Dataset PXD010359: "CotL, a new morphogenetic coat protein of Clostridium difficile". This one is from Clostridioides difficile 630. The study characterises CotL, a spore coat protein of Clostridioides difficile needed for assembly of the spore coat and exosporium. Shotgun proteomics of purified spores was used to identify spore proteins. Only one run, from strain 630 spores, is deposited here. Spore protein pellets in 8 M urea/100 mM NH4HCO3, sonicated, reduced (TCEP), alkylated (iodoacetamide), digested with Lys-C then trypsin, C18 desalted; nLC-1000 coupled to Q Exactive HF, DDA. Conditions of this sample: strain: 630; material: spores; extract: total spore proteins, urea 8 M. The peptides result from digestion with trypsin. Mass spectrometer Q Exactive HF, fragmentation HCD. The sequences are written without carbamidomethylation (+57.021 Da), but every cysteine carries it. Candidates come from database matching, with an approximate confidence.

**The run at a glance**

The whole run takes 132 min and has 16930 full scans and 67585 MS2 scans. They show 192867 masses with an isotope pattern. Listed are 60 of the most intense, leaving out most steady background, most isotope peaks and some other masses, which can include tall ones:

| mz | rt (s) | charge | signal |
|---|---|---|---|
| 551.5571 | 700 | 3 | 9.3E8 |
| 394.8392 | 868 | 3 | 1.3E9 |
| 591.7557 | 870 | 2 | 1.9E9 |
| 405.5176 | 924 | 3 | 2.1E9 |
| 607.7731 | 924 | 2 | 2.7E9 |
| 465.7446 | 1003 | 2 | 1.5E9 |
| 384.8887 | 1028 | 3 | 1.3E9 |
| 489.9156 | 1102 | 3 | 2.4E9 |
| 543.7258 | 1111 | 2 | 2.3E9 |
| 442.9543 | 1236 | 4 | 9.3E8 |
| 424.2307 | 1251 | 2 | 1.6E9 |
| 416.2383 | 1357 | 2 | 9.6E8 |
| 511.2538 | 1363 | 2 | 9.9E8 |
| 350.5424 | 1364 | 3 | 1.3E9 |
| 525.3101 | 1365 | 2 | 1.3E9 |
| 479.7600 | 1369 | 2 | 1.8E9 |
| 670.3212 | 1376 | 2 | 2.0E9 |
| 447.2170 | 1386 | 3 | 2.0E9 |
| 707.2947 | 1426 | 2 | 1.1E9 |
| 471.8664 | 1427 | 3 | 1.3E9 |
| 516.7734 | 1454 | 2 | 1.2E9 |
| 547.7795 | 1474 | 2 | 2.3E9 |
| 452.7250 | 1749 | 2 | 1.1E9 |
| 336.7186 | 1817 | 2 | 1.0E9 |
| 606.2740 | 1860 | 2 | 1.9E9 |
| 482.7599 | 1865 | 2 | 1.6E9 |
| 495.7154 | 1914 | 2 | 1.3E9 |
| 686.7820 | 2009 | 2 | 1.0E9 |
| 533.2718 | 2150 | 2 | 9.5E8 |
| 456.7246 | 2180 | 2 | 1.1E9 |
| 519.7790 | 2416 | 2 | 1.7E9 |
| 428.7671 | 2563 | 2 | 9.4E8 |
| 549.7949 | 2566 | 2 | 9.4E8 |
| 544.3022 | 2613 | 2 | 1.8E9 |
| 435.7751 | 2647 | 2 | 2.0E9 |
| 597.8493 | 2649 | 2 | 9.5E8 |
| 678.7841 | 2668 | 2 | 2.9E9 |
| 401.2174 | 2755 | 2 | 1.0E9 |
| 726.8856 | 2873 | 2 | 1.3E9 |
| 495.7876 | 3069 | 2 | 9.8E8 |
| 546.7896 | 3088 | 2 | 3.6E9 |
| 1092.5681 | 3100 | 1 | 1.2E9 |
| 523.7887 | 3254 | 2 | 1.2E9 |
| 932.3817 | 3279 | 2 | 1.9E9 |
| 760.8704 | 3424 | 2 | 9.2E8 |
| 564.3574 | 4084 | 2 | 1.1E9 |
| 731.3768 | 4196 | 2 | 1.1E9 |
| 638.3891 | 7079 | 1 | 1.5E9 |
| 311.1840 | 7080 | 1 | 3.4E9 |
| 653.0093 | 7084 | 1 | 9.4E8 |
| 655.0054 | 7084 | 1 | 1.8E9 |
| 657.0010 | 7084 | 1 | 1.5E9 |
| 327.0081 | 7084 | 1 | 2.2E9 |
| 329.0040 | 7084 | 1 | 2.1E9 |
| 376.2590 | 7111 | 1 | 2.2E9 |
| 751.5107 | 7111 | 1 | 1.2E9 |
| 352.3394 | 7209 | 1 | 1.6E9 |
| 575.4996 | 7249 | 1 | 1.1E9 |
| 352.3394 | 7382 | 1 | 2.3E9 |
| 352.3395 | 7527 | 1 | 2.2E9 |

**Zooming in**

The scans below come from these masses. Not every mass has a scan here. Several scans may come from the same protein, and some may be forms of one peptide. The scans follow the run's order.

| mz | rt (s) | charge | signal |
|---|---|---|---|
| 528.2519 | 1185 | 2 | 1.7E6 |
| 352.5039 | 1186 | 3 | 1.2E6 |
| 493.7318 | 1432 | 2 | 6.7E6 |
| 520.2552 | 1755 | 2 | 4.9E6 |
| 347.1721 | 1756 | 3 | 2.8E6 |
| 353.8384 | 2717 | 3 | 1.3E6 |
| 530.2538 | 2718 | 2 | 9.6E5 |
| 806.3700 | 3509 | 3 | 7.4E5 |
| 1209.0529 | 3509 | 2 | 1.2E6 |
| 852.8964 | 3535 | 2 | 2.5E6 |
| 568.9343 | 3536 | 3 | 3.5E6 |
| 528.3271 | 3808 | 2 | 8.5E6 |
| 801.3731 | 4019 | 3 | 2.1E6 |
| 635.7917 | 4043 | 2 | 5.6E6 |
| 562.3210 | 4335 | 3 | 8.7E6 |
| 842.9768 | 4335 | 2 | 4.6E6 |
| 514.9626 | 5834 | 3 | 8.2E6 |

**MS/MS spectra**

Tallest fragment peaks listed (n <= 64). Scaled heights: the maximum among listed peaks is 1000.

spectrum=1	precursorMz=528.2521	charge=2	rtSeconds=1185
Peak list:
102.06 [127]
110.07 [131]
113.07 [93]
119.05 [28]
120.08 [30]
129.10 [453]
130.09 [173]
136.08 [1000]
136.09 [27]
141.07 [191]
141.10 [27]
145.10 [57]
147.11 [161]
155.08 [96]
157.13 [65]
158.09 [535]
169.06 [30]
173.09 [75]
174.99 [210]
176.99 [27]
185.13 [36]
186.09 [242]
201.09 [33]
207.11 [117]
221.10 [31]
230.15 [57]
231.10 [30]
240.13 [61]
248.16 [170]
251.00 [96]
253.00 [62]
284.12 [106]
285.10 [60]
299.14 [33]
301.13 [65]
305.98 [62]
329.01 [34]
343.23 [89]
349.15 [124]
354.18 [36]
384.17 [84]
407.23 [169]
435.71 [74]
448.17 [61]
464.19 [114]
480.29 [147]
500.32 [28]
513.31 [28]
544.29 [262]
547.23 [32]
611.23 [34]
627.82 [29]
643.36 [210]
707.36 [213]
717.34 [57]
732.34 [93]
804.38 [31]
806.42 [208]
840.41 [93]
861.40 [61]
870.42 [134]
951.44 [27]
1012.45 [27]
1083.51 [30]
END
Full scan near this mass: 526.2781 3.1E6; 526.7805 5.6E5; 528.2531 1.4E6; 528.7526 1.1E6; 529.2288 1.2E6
Fragment ions:
m/z 147.11: y1
m/z 407.23: y3
m/z 544.29: y4
m/z 707.36: y5
m/z 354.18: y5^2+
m/z 870.42: y6
m/z 435.71: y6^2+
m/z 186.09: b2
m/z 349.15: b3
m/z 129.10: y1-18
m/z 130.09: y1-17
m/z 343.23: y3-64
m/z 480.29: y4-64
m/z 643.36: y5-64
m/z 806.42: y6-64
m/z 169.06: b2-17
m/z 158.09: a2
m/z 285.10: internal HM[Oxidation]
m/z 301.13: internal YH
m/z 448.17: internal YHM[Oxidation]
m/z 464.19: internal YYH
m/z 611.23: internal YYHM[Oxidation]
m/z 110.07: H immonium
m/z 136.08: Y immonium
Assignment: NAYYHM[Oxidation]IK (confidence 0.99)

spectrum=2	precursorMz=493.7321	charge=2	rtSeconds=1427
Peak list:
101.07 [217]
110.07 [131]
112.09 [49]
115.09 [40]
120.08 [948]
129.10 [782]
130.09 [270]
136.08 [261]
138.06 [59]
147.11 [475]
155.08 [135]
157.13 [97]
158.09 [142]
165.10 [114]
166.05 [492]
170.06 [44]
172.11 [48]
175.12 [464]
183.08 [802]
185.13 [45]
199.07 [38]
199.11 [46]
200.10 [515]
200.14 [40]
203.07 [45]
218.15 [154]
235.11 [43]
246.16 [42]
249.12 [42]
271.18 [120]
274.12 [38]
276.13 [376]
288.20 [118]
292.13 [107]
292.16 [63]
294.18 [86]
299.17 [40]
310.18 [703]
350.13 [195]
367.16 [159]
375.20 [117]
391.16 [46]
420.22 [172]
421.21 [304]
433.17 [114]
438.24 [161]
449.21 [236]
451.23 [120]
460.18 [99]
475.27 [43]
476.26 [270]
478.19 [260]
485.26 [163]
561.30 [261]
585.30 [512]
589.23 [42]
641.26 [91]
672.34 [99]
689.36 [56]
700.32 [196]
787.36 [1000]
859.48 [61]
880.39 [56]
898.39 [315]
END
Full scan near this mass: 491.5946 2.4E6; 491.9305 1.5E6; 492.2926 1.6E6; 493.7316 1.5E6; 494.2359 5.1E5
Fragment ions:
m/z 147.11: y1
m/z 310.18: y2
m/z 438.24: y3
m/z 585.30: y4
m/z 787.36: y6
m/z 200.10: b2
m/z 129.10: y1-18
m/z 130.09: y1-17
m/z 292.16: y2-18
m/z 420.22: y3-18
m/z 421.21: y3-17
m/z 898.39: y7-17
m/z 449.21: y7-18^2+
m/z 183.08: b2-17
m/z 172.11: a2
m/z 203.07: internal SD
m/z 276.13: internal FQ
m/z 292.13: internal QY
m/z 350.13: internal SDF
m/z 391.16: internal DFQ
m/z 478.19: internal QSDF
m/z 101.07: Q immonium
m/z 120.08: F immonium
m/z 136.08: Y immonium
Assignment: AQSDFQYK (confidence 0.99)

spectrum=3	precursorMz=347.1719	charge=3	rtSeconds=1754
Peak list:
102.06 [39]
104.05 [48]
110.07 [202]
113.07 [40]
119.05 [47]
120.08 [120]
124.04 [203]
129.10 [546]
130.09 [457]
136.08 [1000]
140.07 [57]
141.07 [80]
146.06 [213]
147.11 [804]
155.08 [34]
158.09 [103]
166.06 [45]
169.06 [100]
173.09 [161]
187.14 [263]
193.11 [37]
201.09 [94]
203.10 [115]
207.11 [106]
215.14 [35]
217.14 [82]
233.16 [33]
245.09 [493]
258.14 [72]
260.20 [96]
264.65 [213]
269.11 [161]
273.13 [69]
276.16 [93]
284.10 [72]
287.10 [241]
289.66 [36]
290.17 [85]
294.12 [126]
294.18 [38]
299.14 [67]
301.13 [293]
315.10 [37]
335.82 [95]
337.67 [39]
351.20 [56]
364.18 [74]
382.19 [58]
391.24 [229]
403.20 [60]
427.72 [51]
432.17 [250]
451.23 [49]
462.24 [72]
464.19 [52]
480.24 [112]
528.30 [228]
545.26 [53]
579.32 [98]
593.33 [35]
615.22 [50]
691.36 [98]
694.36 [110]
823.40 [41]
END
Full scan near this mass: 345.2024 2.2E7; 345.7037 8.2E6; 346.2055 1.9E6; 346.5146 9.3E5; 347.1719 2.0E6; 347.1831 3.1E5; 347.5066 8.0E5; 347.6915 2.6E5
Compared with scan 1, this peptide measures about 16.00 Da lighter. Recurring here: that scan's y1. Moved by the same mass, divided by the ion's charge: that scan's y3 to 391.24, y4 to 528.30, y5 to 691.36, y6^2+ to 427.72.
Fragment ions:
m/z 147.11: y1
m/z 260.20: y2
m/z 391.24: y3
m/z 528.30: y4
m/z 264.65: y4^2+
m/z 691.36: y5
m/z 427.72: y6^2+
m/z 129.10: y1-18
m/z 130.09: y1-17
m/z 337.67: y5-17^2+
m/z 169.06: b2-17
m/z 158.09: a2
m/z 269.11: internal HM
m/z 273.13: internal YH-28
m/z 301.13: internal YH
m/z 382.19: internal HMI
m/z 432.17: internal YHM
m/z 464.19: internal YYH
m/z 545.26: internal YHMI
m/z 104.05: M immonium
m/z 110.07: H immonium
m/z 136.08: Y immonium
Assignment: NAYYHMIK (confidence 0.99)

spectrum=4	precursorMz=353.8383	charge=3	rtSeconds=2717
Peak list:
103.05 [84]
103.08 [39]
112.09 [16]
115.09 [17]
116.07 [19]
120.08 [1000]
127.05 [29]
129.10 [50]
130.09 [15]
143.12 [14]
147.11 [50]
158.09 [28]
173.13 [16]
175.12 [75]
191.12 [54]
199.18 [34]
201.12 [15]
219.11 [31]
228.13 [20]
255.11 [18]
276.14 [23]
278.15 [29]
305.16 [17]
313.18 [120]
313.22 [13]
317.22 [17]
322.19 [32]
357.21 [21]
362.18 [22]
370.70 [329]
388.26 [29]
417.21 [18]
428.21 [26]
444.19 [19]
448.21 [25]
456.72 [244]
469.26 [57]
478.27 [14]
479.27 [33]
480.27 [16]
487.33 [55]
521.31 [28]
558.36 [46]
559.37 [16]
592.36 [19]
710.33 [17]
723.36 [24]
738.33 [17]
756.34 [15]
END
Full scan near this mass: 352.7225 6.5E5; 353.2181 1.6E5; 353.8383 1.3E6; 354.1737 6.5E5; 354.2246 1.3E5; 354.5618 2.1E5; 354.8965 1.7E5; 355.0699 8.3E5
Fragment ions:
m/z 175.12: y1
m/z 322.19: y2
m/z 469.26: y3
m/z 313.18: y4^2+
m/z 370.70: y5^2+
m/z 428.21: y6^2+
m/z 456.72: y7^2+
m/z 738.33: b6
m/z 158.09: y1-17
m/z 305.16: y2-17
m/z 723.36: y5-17
m/z 362.18: y5-17^2+
m/z 448.21: y7-17^2+
m/z 710.33: a6
m/z 444.19: internal GDDR
m/z 112.09: R-17 immonium
m/z 120.08: F immonium
Assignment: FGDDRFFR (confidence 0.99)

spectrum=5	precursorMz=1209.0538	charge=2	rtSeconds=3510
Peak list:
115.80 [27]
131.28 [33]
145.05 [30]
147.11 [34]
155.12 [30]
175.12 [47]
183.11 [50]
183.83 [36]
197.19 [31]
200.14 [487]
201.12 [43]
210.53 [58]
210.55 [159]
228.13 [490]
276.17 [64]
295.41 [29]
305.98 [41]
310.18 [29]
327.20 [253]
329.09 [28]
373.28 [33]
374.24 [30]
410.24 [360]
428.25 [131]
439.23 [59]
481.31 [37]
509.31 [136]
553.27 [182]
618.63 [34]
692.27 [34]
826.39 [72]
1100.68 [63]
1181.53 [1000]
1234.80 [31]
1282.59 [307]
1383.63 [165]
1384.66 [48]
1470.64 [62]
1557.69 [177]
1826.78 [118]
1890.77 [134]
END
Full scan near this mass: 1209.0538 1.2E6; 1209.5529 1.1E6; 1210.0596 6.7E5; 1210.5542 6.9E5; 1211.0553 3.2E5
Fragment ions:
m/z 175.12: y1
m/z 276.17: y2
m/z 439.23: y3
m/z 553.27: y4
m/z 826.39: y6
m/z 1181.53: y9
m/z 1282.59: y10
m/z 1383.63: y11
m/z 1470.64: y12
m/z 1557.69: y13
m/z 1890.77: y16
m/z 228.13: b2
m/z 327.20: b3
m/z 428.25: b4
m/z 1826.78: y16-64
m/z 310.18: b3-17
m/z 410.24: b4-18
m/z 509.31: b5-18
m/z 200.14: a2
m/z 183.11: internal VT-18
m/z 201.12: internal VT
Assignment: NIVTVGEM[Oxidation]SSTTPEECINYTR (confidence 0.99)

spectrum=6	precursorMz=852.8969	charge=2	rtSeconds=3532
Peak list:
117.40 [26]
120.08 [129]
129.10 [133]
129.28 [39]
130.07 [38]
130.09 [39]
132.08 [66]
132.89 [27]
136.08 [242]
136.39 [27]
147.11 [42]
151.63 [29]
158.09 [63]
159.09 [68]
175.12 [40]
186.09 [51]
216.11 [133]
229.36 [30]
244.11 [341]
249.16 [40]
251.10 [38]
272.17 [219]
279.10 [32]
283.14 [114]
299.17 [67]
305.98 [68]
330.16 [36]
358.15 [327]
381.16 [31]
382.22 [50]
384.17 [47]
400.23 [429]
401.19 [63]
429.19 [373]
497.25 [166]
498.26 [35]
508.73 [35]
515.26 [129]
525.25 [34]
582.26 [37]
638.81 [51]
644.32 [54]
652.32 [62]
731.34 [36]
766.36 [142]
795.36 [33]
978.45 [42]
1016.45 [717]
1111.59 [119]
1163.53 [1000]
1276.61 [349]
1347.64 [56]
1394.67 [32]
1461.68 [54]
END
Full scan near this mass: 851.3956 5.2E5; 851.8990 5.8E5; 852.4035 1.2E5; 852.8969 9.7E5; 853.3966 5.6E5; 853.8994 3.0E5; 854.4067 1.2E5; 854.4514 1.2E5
Fragment ions:
m/z 175.12: y1
m/z 272.17: y2
m/z 400.23: y3
m/z 515.26: y4
m/z 652.32: y5
m/z 766.36: y6
m/z 1016.45: y8
m/z 508.73: y8^2+
m/z 1163.53: y9
m/z 582.26: y9^2+
m/z 1276.61: y10
m/z 638.81: y10^2+
m/z 1347.64: y11
m/z 1461.68: y12
m/z 731.34: y12^2+
m/z 244.11: b2
m/z 358.15: b3
m/z 429.19: b4
m/z 158.09: y1-17
m/z 382.22: y3-18
m/z 497.25: y4-18
m/z 525.25: b5-17
m/z 216.11: a2
m/z 330.16: a3
m/z 401.19: a4
m/z 186.09: internal NA
m/z 251.10: internal YS
m/z 299.17: internal NAL
m/z 120.08: F immonium
m/z 136.08: Y immonium
m/z 159.09: W immonium
Assignment: GWNALFYSNHDQPR (confidence 0.99)

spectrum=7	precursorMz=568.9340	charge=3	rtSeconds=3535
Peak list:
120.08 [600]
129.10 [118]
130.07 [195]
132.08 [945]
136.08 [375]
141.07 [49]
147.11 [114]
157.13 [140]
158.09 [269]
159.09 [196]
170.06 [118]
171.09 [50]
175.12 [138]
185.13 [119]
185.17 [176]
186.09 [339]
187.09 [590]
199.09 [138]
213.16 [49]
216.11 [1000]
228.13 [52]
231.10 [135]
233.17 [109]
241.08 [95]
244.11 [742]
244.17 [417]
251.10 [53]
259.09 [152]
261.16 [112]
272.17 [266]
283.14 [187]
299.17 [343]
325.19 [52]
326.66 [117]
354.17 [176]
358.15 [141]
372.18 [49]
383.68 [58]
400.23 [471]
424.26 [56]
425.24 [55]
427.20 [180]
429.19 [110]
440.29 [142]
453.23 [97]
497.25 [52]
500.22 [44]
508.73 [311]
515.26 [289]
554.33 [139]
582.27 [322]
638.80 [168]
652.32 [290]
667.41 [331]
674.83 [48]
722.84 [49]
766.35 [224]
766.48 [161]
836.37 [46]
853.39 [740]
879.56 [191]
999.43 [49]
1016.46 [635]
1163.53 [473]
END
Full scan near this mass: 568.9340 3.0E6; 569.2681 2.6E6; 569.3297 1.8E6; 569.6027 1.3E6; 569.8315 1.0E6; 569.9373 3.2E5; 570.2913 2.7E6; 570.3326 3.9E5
Same neutral mass as scan 6, in a different charge state and at about the same time. The peaks in common include scan 6's y4, y5, y6, y8, y8^2+, y9, y9^2+ and y10^2+.
Fragment ions:
m/z 175.12: y1
m/z 272.17: y2
m/z 400.23: y3
m/z 515.26: y4
m/z 652.32: y5
m/z 326.66: y5^2+
m/z 766.35: y6
m/z 383.68: y6^2+
m/z 853.39: y7
m/z 427.20: y7^2+
m/z 1016.46: y8
m/z 508.73: y8^2+
m/z 1163.53: y9
m/z 582.27: y9^2+
m/z 638.80: y10^2+
m/z 244.11: b2
m/z 358.15: b3
m/z 429.19: b4
m/z 158.09: y1-17
m/z 497.25: y4-18
m/z 836.37: y7-17
m/z 999.43: y8-17
m/z 500.22: y8-17^2+
m/z 722.84: y12-17^2+
m/z 216.11: a2
m/z 157.13: internal AL-28
m/z 185.13: internal AL
m/z 186.09: internal NA
m/z 233.17: internal LF-28
m/z 251.10: internal YS
m/z 261.16: internal LF
m/z 299.17: internal NAL
m/z 120.08: F immonium
m/z 136.08: Y immonium
m/z 159.09: W immonium
Assignment: GWNALFYSNHDQPR (confidence 0.99)
Further peaks fit a co-eluting peptide: EELVLNPVPK/2 at m/z 569.33, with y1 147.11, y2 244.17, b2 259.09, b3 372.18, y4 440.29, y5 554.33, y6 667.41, y7 766.48

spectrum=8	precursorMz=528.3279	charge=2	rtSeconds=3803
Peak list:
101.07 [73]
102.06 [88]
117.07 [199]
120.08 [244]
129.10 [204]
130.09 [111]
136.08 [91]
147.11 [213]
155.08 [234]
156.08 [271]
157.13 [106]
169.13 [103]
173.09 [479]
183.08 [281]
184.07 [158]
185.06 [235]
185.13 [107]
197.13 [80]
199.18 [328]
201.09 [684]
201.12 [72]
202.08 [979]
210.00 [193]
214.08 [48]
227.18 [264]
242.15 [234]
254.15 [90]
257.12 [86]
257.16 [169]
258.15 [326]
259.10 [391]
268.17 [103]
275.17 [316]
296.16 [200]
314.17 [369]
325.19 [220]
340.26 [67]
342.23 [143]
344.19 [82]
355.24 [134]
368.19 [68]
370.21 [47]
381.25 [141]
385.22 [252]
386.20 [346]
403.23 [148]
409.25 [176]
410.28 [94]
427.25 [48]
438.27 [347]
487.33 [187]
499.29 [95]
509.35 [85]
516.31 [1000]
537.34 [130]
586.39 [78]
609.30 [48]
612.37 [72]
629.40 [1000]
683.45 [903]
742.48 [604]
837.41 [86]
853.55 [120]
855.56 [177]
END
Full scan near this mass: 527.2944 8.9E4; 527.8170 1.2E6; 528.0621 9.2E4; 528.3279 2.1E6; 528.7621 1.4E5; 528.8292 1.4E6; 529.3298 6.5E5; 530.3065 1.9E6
Fragment ions:
m/z 147.11: y1
m/z 275.17: y2
m/z 403.23: y3
m/z 516.31: y4
m/z 629.40: y5
m/z 742.48: y6
m/z 855.56: y7
m/z 201.09: b2
m/z 314.17: b3
m/z 427.25: b4
m/z 129.10: y1-18
m/z 130.09: y1-17
m/z 257.16: y2-18
m/z 258.15: y2-17
m/z 385.22: y3-18
m/z 386.20: y3-17
m/z 499.29: y4-17
m/z 612.37: y5-17
m/z 183.08: b2-18
m/z 296.16: b3-18
m/z 409.25: b4-18
m/z 102.06: a1
m/z 173.09: a2
m/z 157.13: internal AL-28
m/z 185.13: internal AL
m/z 199.18: internal LL-28
m/z 227.18: internal LL
m/z 242.15: internal LQ
m/z 257.12: internal QQ
m/z 355.24: internal ILQ
m/z 370.21: internal LQQ
m/z 101.07: Q immonium
Assignment: EALLILQQK (confidence 0.50); else EALIILQQK (confidence 0.50)

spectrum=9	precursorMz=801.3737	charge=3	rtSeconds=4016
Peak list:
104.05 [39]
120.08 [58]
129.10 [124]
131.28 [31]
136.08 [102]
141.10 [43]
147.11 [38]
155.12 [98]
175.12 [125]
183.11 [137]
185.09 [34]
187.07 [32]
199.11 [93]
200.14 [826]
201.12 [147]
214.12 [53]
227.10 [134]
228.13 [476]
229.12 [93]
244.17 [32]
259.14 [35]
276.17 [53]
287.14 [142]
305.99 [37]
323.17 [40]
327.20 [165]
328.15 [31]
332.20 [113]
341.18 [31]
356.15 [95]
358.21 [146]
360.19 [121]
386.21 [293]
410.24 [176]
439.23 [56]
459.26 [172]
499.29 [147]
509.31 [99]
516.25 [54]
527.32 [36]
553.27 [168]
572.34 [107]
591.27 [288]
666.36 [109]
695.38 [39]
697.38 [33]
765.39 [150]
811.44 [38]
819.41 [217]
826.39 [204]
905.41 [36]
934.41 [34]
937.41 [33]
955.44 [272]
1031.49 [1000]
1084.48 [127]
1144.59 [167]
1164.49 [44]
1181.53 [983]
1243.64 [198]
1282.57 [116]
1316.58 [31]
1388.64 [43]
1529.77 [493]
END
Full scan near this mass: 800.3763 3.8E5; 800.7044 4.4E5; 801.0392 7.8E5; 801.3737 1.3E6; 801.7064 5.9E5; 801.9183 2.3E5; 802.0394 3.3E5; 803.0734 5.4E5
Fragment ions:
m/z 175.12: y1
m/z 276.17: y2
m/z 439.23: y3
m/z 553.27: y4
m/z 666.36: y5
m/z 826.39: y6
m/z 955.44: y7
m/z 1084.48: y8
m/z 1181.53: y9
m/z 591.27: y9^2+
m/z 1282.57: y10
m/z 228.13: b2
m/z 327.20: b3
m/z 527.32: b5
m/z 259.14: y2-17
m/z 937.41: y7-18
m/z 1164.49: y9-17
m/z 410.24: b4-18
m/z 509.31: b5-18
m/z 695.38: b7-18
m/z 200.14: a2
m/z 183.11: internal VT-18
m/z 187.07: internal GE
m/z 199.11: internal TP
m/z 201.12: internal VT
m/z 227.10: internal PE
m/z 328.15: internal TPE
m/z 356.15: internal PEE
m/z 104.05: M immonium
m/z 136.08: Y immonium
Assignment: NIVTVGEMSSTTPEECINYTR selected as M+1 (confidence 0.99)

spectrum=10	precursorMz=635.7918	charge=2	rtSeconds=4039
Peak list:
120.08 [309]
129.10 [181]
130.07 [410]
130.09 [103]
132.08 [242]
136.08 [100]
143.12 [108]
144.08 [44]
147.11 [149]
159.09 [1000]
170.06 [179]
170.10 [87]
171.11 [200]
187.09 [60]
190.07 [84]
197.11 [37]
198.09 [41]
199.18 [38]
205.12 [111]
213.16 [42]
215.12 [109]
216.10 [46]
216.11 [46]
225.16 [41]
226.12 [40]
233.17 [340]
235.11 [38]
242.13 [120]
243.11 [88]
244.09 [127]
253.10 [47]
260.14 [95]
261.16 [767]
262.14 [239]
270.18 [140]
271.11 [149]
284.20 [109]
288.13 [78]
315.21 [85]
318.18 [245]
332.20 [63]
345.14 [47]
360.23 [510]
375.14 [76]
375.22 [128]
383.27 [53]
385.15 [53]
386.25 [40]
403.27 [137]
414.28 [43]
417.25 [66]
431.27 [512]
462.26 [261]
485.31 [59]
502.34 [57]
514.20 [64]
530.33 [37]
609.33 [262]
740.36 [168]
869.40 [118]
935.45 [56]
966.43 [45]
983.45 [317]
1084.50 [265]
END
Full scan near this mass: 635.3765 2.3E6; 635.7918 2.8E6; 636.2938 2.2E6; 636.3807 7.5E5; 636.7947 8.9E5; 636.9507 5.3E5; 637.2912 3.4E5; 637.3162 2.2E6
Fragment ions:
m/z 147.11: y1
m/z 262.14: y2
m/z 375.22: y3
m/z 462.26: y4
m/z 609.33: y5
m/z 740.36: y6
m/z 869.40: y7
m/z 983.45: y8
m/z 1084.50: y9
m/z 288.13: b2
m/z 129.10: y1-18
m/z 130.09: y1-17
m/z 966.43: y8-17
m/z 385.15: b3-17
m/z 514.20: b4-17
m/z 260.14: a2
m/z 345.14: internal TNE
m/z 375.14: internal NEM
m/z 120.08: F immonium
m/z 159.09: W immonium
Assignment: WTNEMFSLDK (confidence 0.99)

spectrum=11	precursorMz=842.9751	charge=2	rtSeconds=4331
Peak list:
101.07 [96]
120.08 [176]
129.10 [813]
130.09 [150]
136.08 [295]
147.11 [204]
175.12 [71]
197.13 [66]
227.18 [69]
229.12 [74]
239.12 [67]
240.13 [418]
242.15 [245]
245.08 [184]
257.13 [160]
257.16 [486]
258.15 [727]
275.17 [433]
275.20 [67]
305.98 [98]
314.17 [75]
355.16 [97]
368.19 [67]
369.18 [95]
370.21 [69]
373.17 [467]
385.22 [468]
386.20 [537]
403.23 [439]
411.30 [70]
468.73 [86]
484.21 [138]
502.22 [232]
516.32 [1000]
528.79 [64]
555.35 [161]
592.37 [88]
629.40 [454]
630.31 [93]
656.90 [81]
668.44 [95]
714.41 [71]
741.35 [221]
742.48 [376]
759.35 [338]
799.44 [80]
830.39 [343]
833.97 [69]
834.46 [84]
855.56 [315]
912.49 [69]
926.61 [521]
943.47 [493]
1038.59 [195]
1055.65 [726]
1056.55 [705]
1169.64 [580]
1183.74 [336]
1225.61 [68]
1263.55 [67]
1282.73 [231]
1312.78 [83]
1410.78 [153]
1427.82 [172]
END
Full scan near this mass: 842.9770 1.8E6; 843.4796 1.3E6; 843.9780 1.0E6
Fragment ions:
m/z 147.11: y1
m/z 275.17: y2
m/z 403.23: y3
m/z 516.32: y4
m/z 629.40: y5
m/z 742.48: y6
m/z 855.56: y7
m/z 926.61: y8
m/z 1055.65: y9
m/z 1183.74: y10
m/z 592.37: y10^2+
m/z 1312.78: y11
m/z 656.90: y11^2+
m/z 1427.82: y12
m/z 714.41: y12^2+
m/z 258.15: b3
m/z 373.17: b4
m/z 502.22: b5
m/z 630.31: b6
m/z 759.35: b7
m/z 830.39: b8
m/z 943.47: b9
m/z 1056.55: b10
m/z 528.79: b10^2+
m/z 1169.64: b11
m/z 1282.73: b12
m/z 1410.78: b13
m/z 129.10: y1-18
m/z 130.09: y1-17
m/z 257.16: y2-18
m/z 385.22: y3-18
m/z 386.20: y3-17
m/z 240.13: b3-18
m/z 355.16: b4-18
m/z 484.21: b5-18
m/z 741.35: b7-18
m/z 833.97: p-18^2+
m/z 834.46: p-17^2+
m/z 227.18: internal LL
m/z 229.12: internal ID
m/z 242.15: internal LQ
m/z 245.08: internal DE
m/z 257.13: internal QQ
m/z 314.17: internal EAL
m/z 370.21: internal LQQ
m/z 411.30: internal ALLI
m/z 101.07: Q immonium
Assignment: SGIDEKEALLILQQK (confidence 0.50); else SGIDEKEALIILQQK (confidence 0.50)

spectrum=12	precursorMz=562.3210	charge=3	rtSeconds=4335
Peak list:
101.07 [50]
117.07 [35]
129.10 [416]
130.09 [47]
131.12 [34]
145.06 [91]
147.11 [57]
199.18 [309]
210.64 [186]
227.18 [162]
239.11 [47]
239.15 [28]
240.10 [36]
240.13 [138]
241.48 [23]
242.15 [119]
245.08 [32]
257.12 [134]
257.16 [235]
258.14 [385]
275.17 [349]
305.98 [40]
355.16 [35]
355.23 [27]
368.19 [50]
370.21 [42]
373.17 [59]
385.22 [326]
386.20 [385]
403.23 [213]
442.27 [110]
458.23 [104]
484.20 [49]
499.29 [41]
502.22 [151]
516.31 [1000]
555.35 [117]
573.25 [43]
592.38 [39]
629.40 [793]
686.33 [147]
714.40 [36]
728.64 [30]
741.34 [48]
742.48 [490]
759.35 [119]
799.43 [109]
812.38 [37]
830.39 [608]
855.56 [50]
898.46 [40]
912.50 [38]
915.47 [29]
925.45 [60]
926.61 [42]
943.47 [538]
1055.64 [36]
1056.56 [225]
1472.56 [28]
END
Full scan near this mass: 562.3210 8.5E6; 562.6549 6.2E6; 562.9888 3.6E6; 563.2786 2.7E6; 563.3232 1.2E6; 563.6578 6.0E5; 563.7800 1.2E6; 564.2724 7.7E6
Fragment ions:
m/z 147.11: y1
m/z 275.17: y2
m/z 403.23: y3
m/z 516.31: y4
m/z 629.40: y5
m/z 742.48: y6
m/z 855.56: y7
m/z 926.61: y8
m/z 1055.64: y9
m/z 592.38: y10^2+
m/z 714.40: y12^2+
m/z 145.06: b2
m/z 258.14: b3
m/z 373.17: b4
m/z 502.22: b5
m/z 759.35: b7
m/z 830.39: b8
m/z 943.47: b9
m/z 1056.56: b10
m/z 129.10: y1-18
m/z 130.09: y1-17
m/z 257.16: y2-18
m/z 385.22: y3-18
m/z 386.20: y3-17
m/z 499.29: y4-17
m/z 240.13: b3-18
m/z 355.16: b4-18
m/z 484.20: b5-18
m/z 741.34: b7-18
m/z 812.38: b8-18
m/z 925.45: b9-18
m/z 117.07: a2
m/z 199.18: internal LL-28
m/z 227.18: internal LL
m/z 242.15: internal LQ
m/z 245.08: internal DE
m/z 257.12: internal QQ
m/z 355.23: internal ILQ
m/z 370.21: internal LQQ
m/z 442.27: internal KEAL
m/z 101.07: Q immonium
Assignment: SGIDEKEALLILQQK (confidence 0.50); else SGIDEKEALIILQQK (confidence 0.50)

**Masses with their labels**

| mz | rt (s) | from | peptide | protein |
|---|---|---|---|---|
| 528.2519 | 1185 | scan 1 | NAYYHM[Oxidation]IK | treA |
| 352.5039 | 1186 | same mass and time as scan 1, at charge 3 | NAYYHM[Oxidation]IK | treA |
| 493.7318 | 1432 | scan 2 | AQSDFQYK | treA |
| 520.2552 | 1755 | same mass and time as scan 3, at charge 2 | NAYYHMIK | treA |
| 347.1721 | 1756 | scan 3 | NAYYHMIK | treA |
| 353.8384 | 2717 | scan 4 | FGDDRFFR | treA |
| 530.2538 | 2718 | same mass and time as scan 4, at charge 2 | FGDDRFFR | treA |
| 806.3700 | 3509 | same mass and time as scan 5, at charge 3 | NIVTVGEM[Oxidation]SSTTPEECINYTR | treA |
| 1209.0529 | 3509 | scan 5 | NIVTVGEM[Oxidation]SSTTPEECINYTR | treA |
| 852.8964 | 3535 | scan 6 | GWNALFYSNHDQPR | treA |
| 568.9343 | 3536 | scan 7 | GWNALFYSNHDQPR | treA |
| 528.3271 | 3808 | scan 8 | EALLILQQK (I or L uncertain) | treA |
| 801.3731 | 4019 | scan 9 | NIVTVGEMSSTTPEECINYTR selected as M+1 | treA |
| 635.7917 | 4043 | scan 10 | WTNEMFSLDK | treA |
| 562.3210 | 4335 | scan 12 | SGIDEKEALLILQQK (I or L uncertain) | treA |
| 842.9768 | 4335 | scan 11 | SGIDEKEALLILQQK (I or L uncertain) | treA |
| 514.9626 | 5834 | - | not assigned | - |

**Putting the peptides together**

- Scans 1, 2, 3, 4, 5, 6, 7, 8, 9, 10, 11 and 12: 8 peptides of Trehalose-6-phosphate hydrolase (treA, Q184S7). These scans cover residues 248-268, 293-302, 306-313, 319-332, 337-344 and 390-412 of its 555 residues.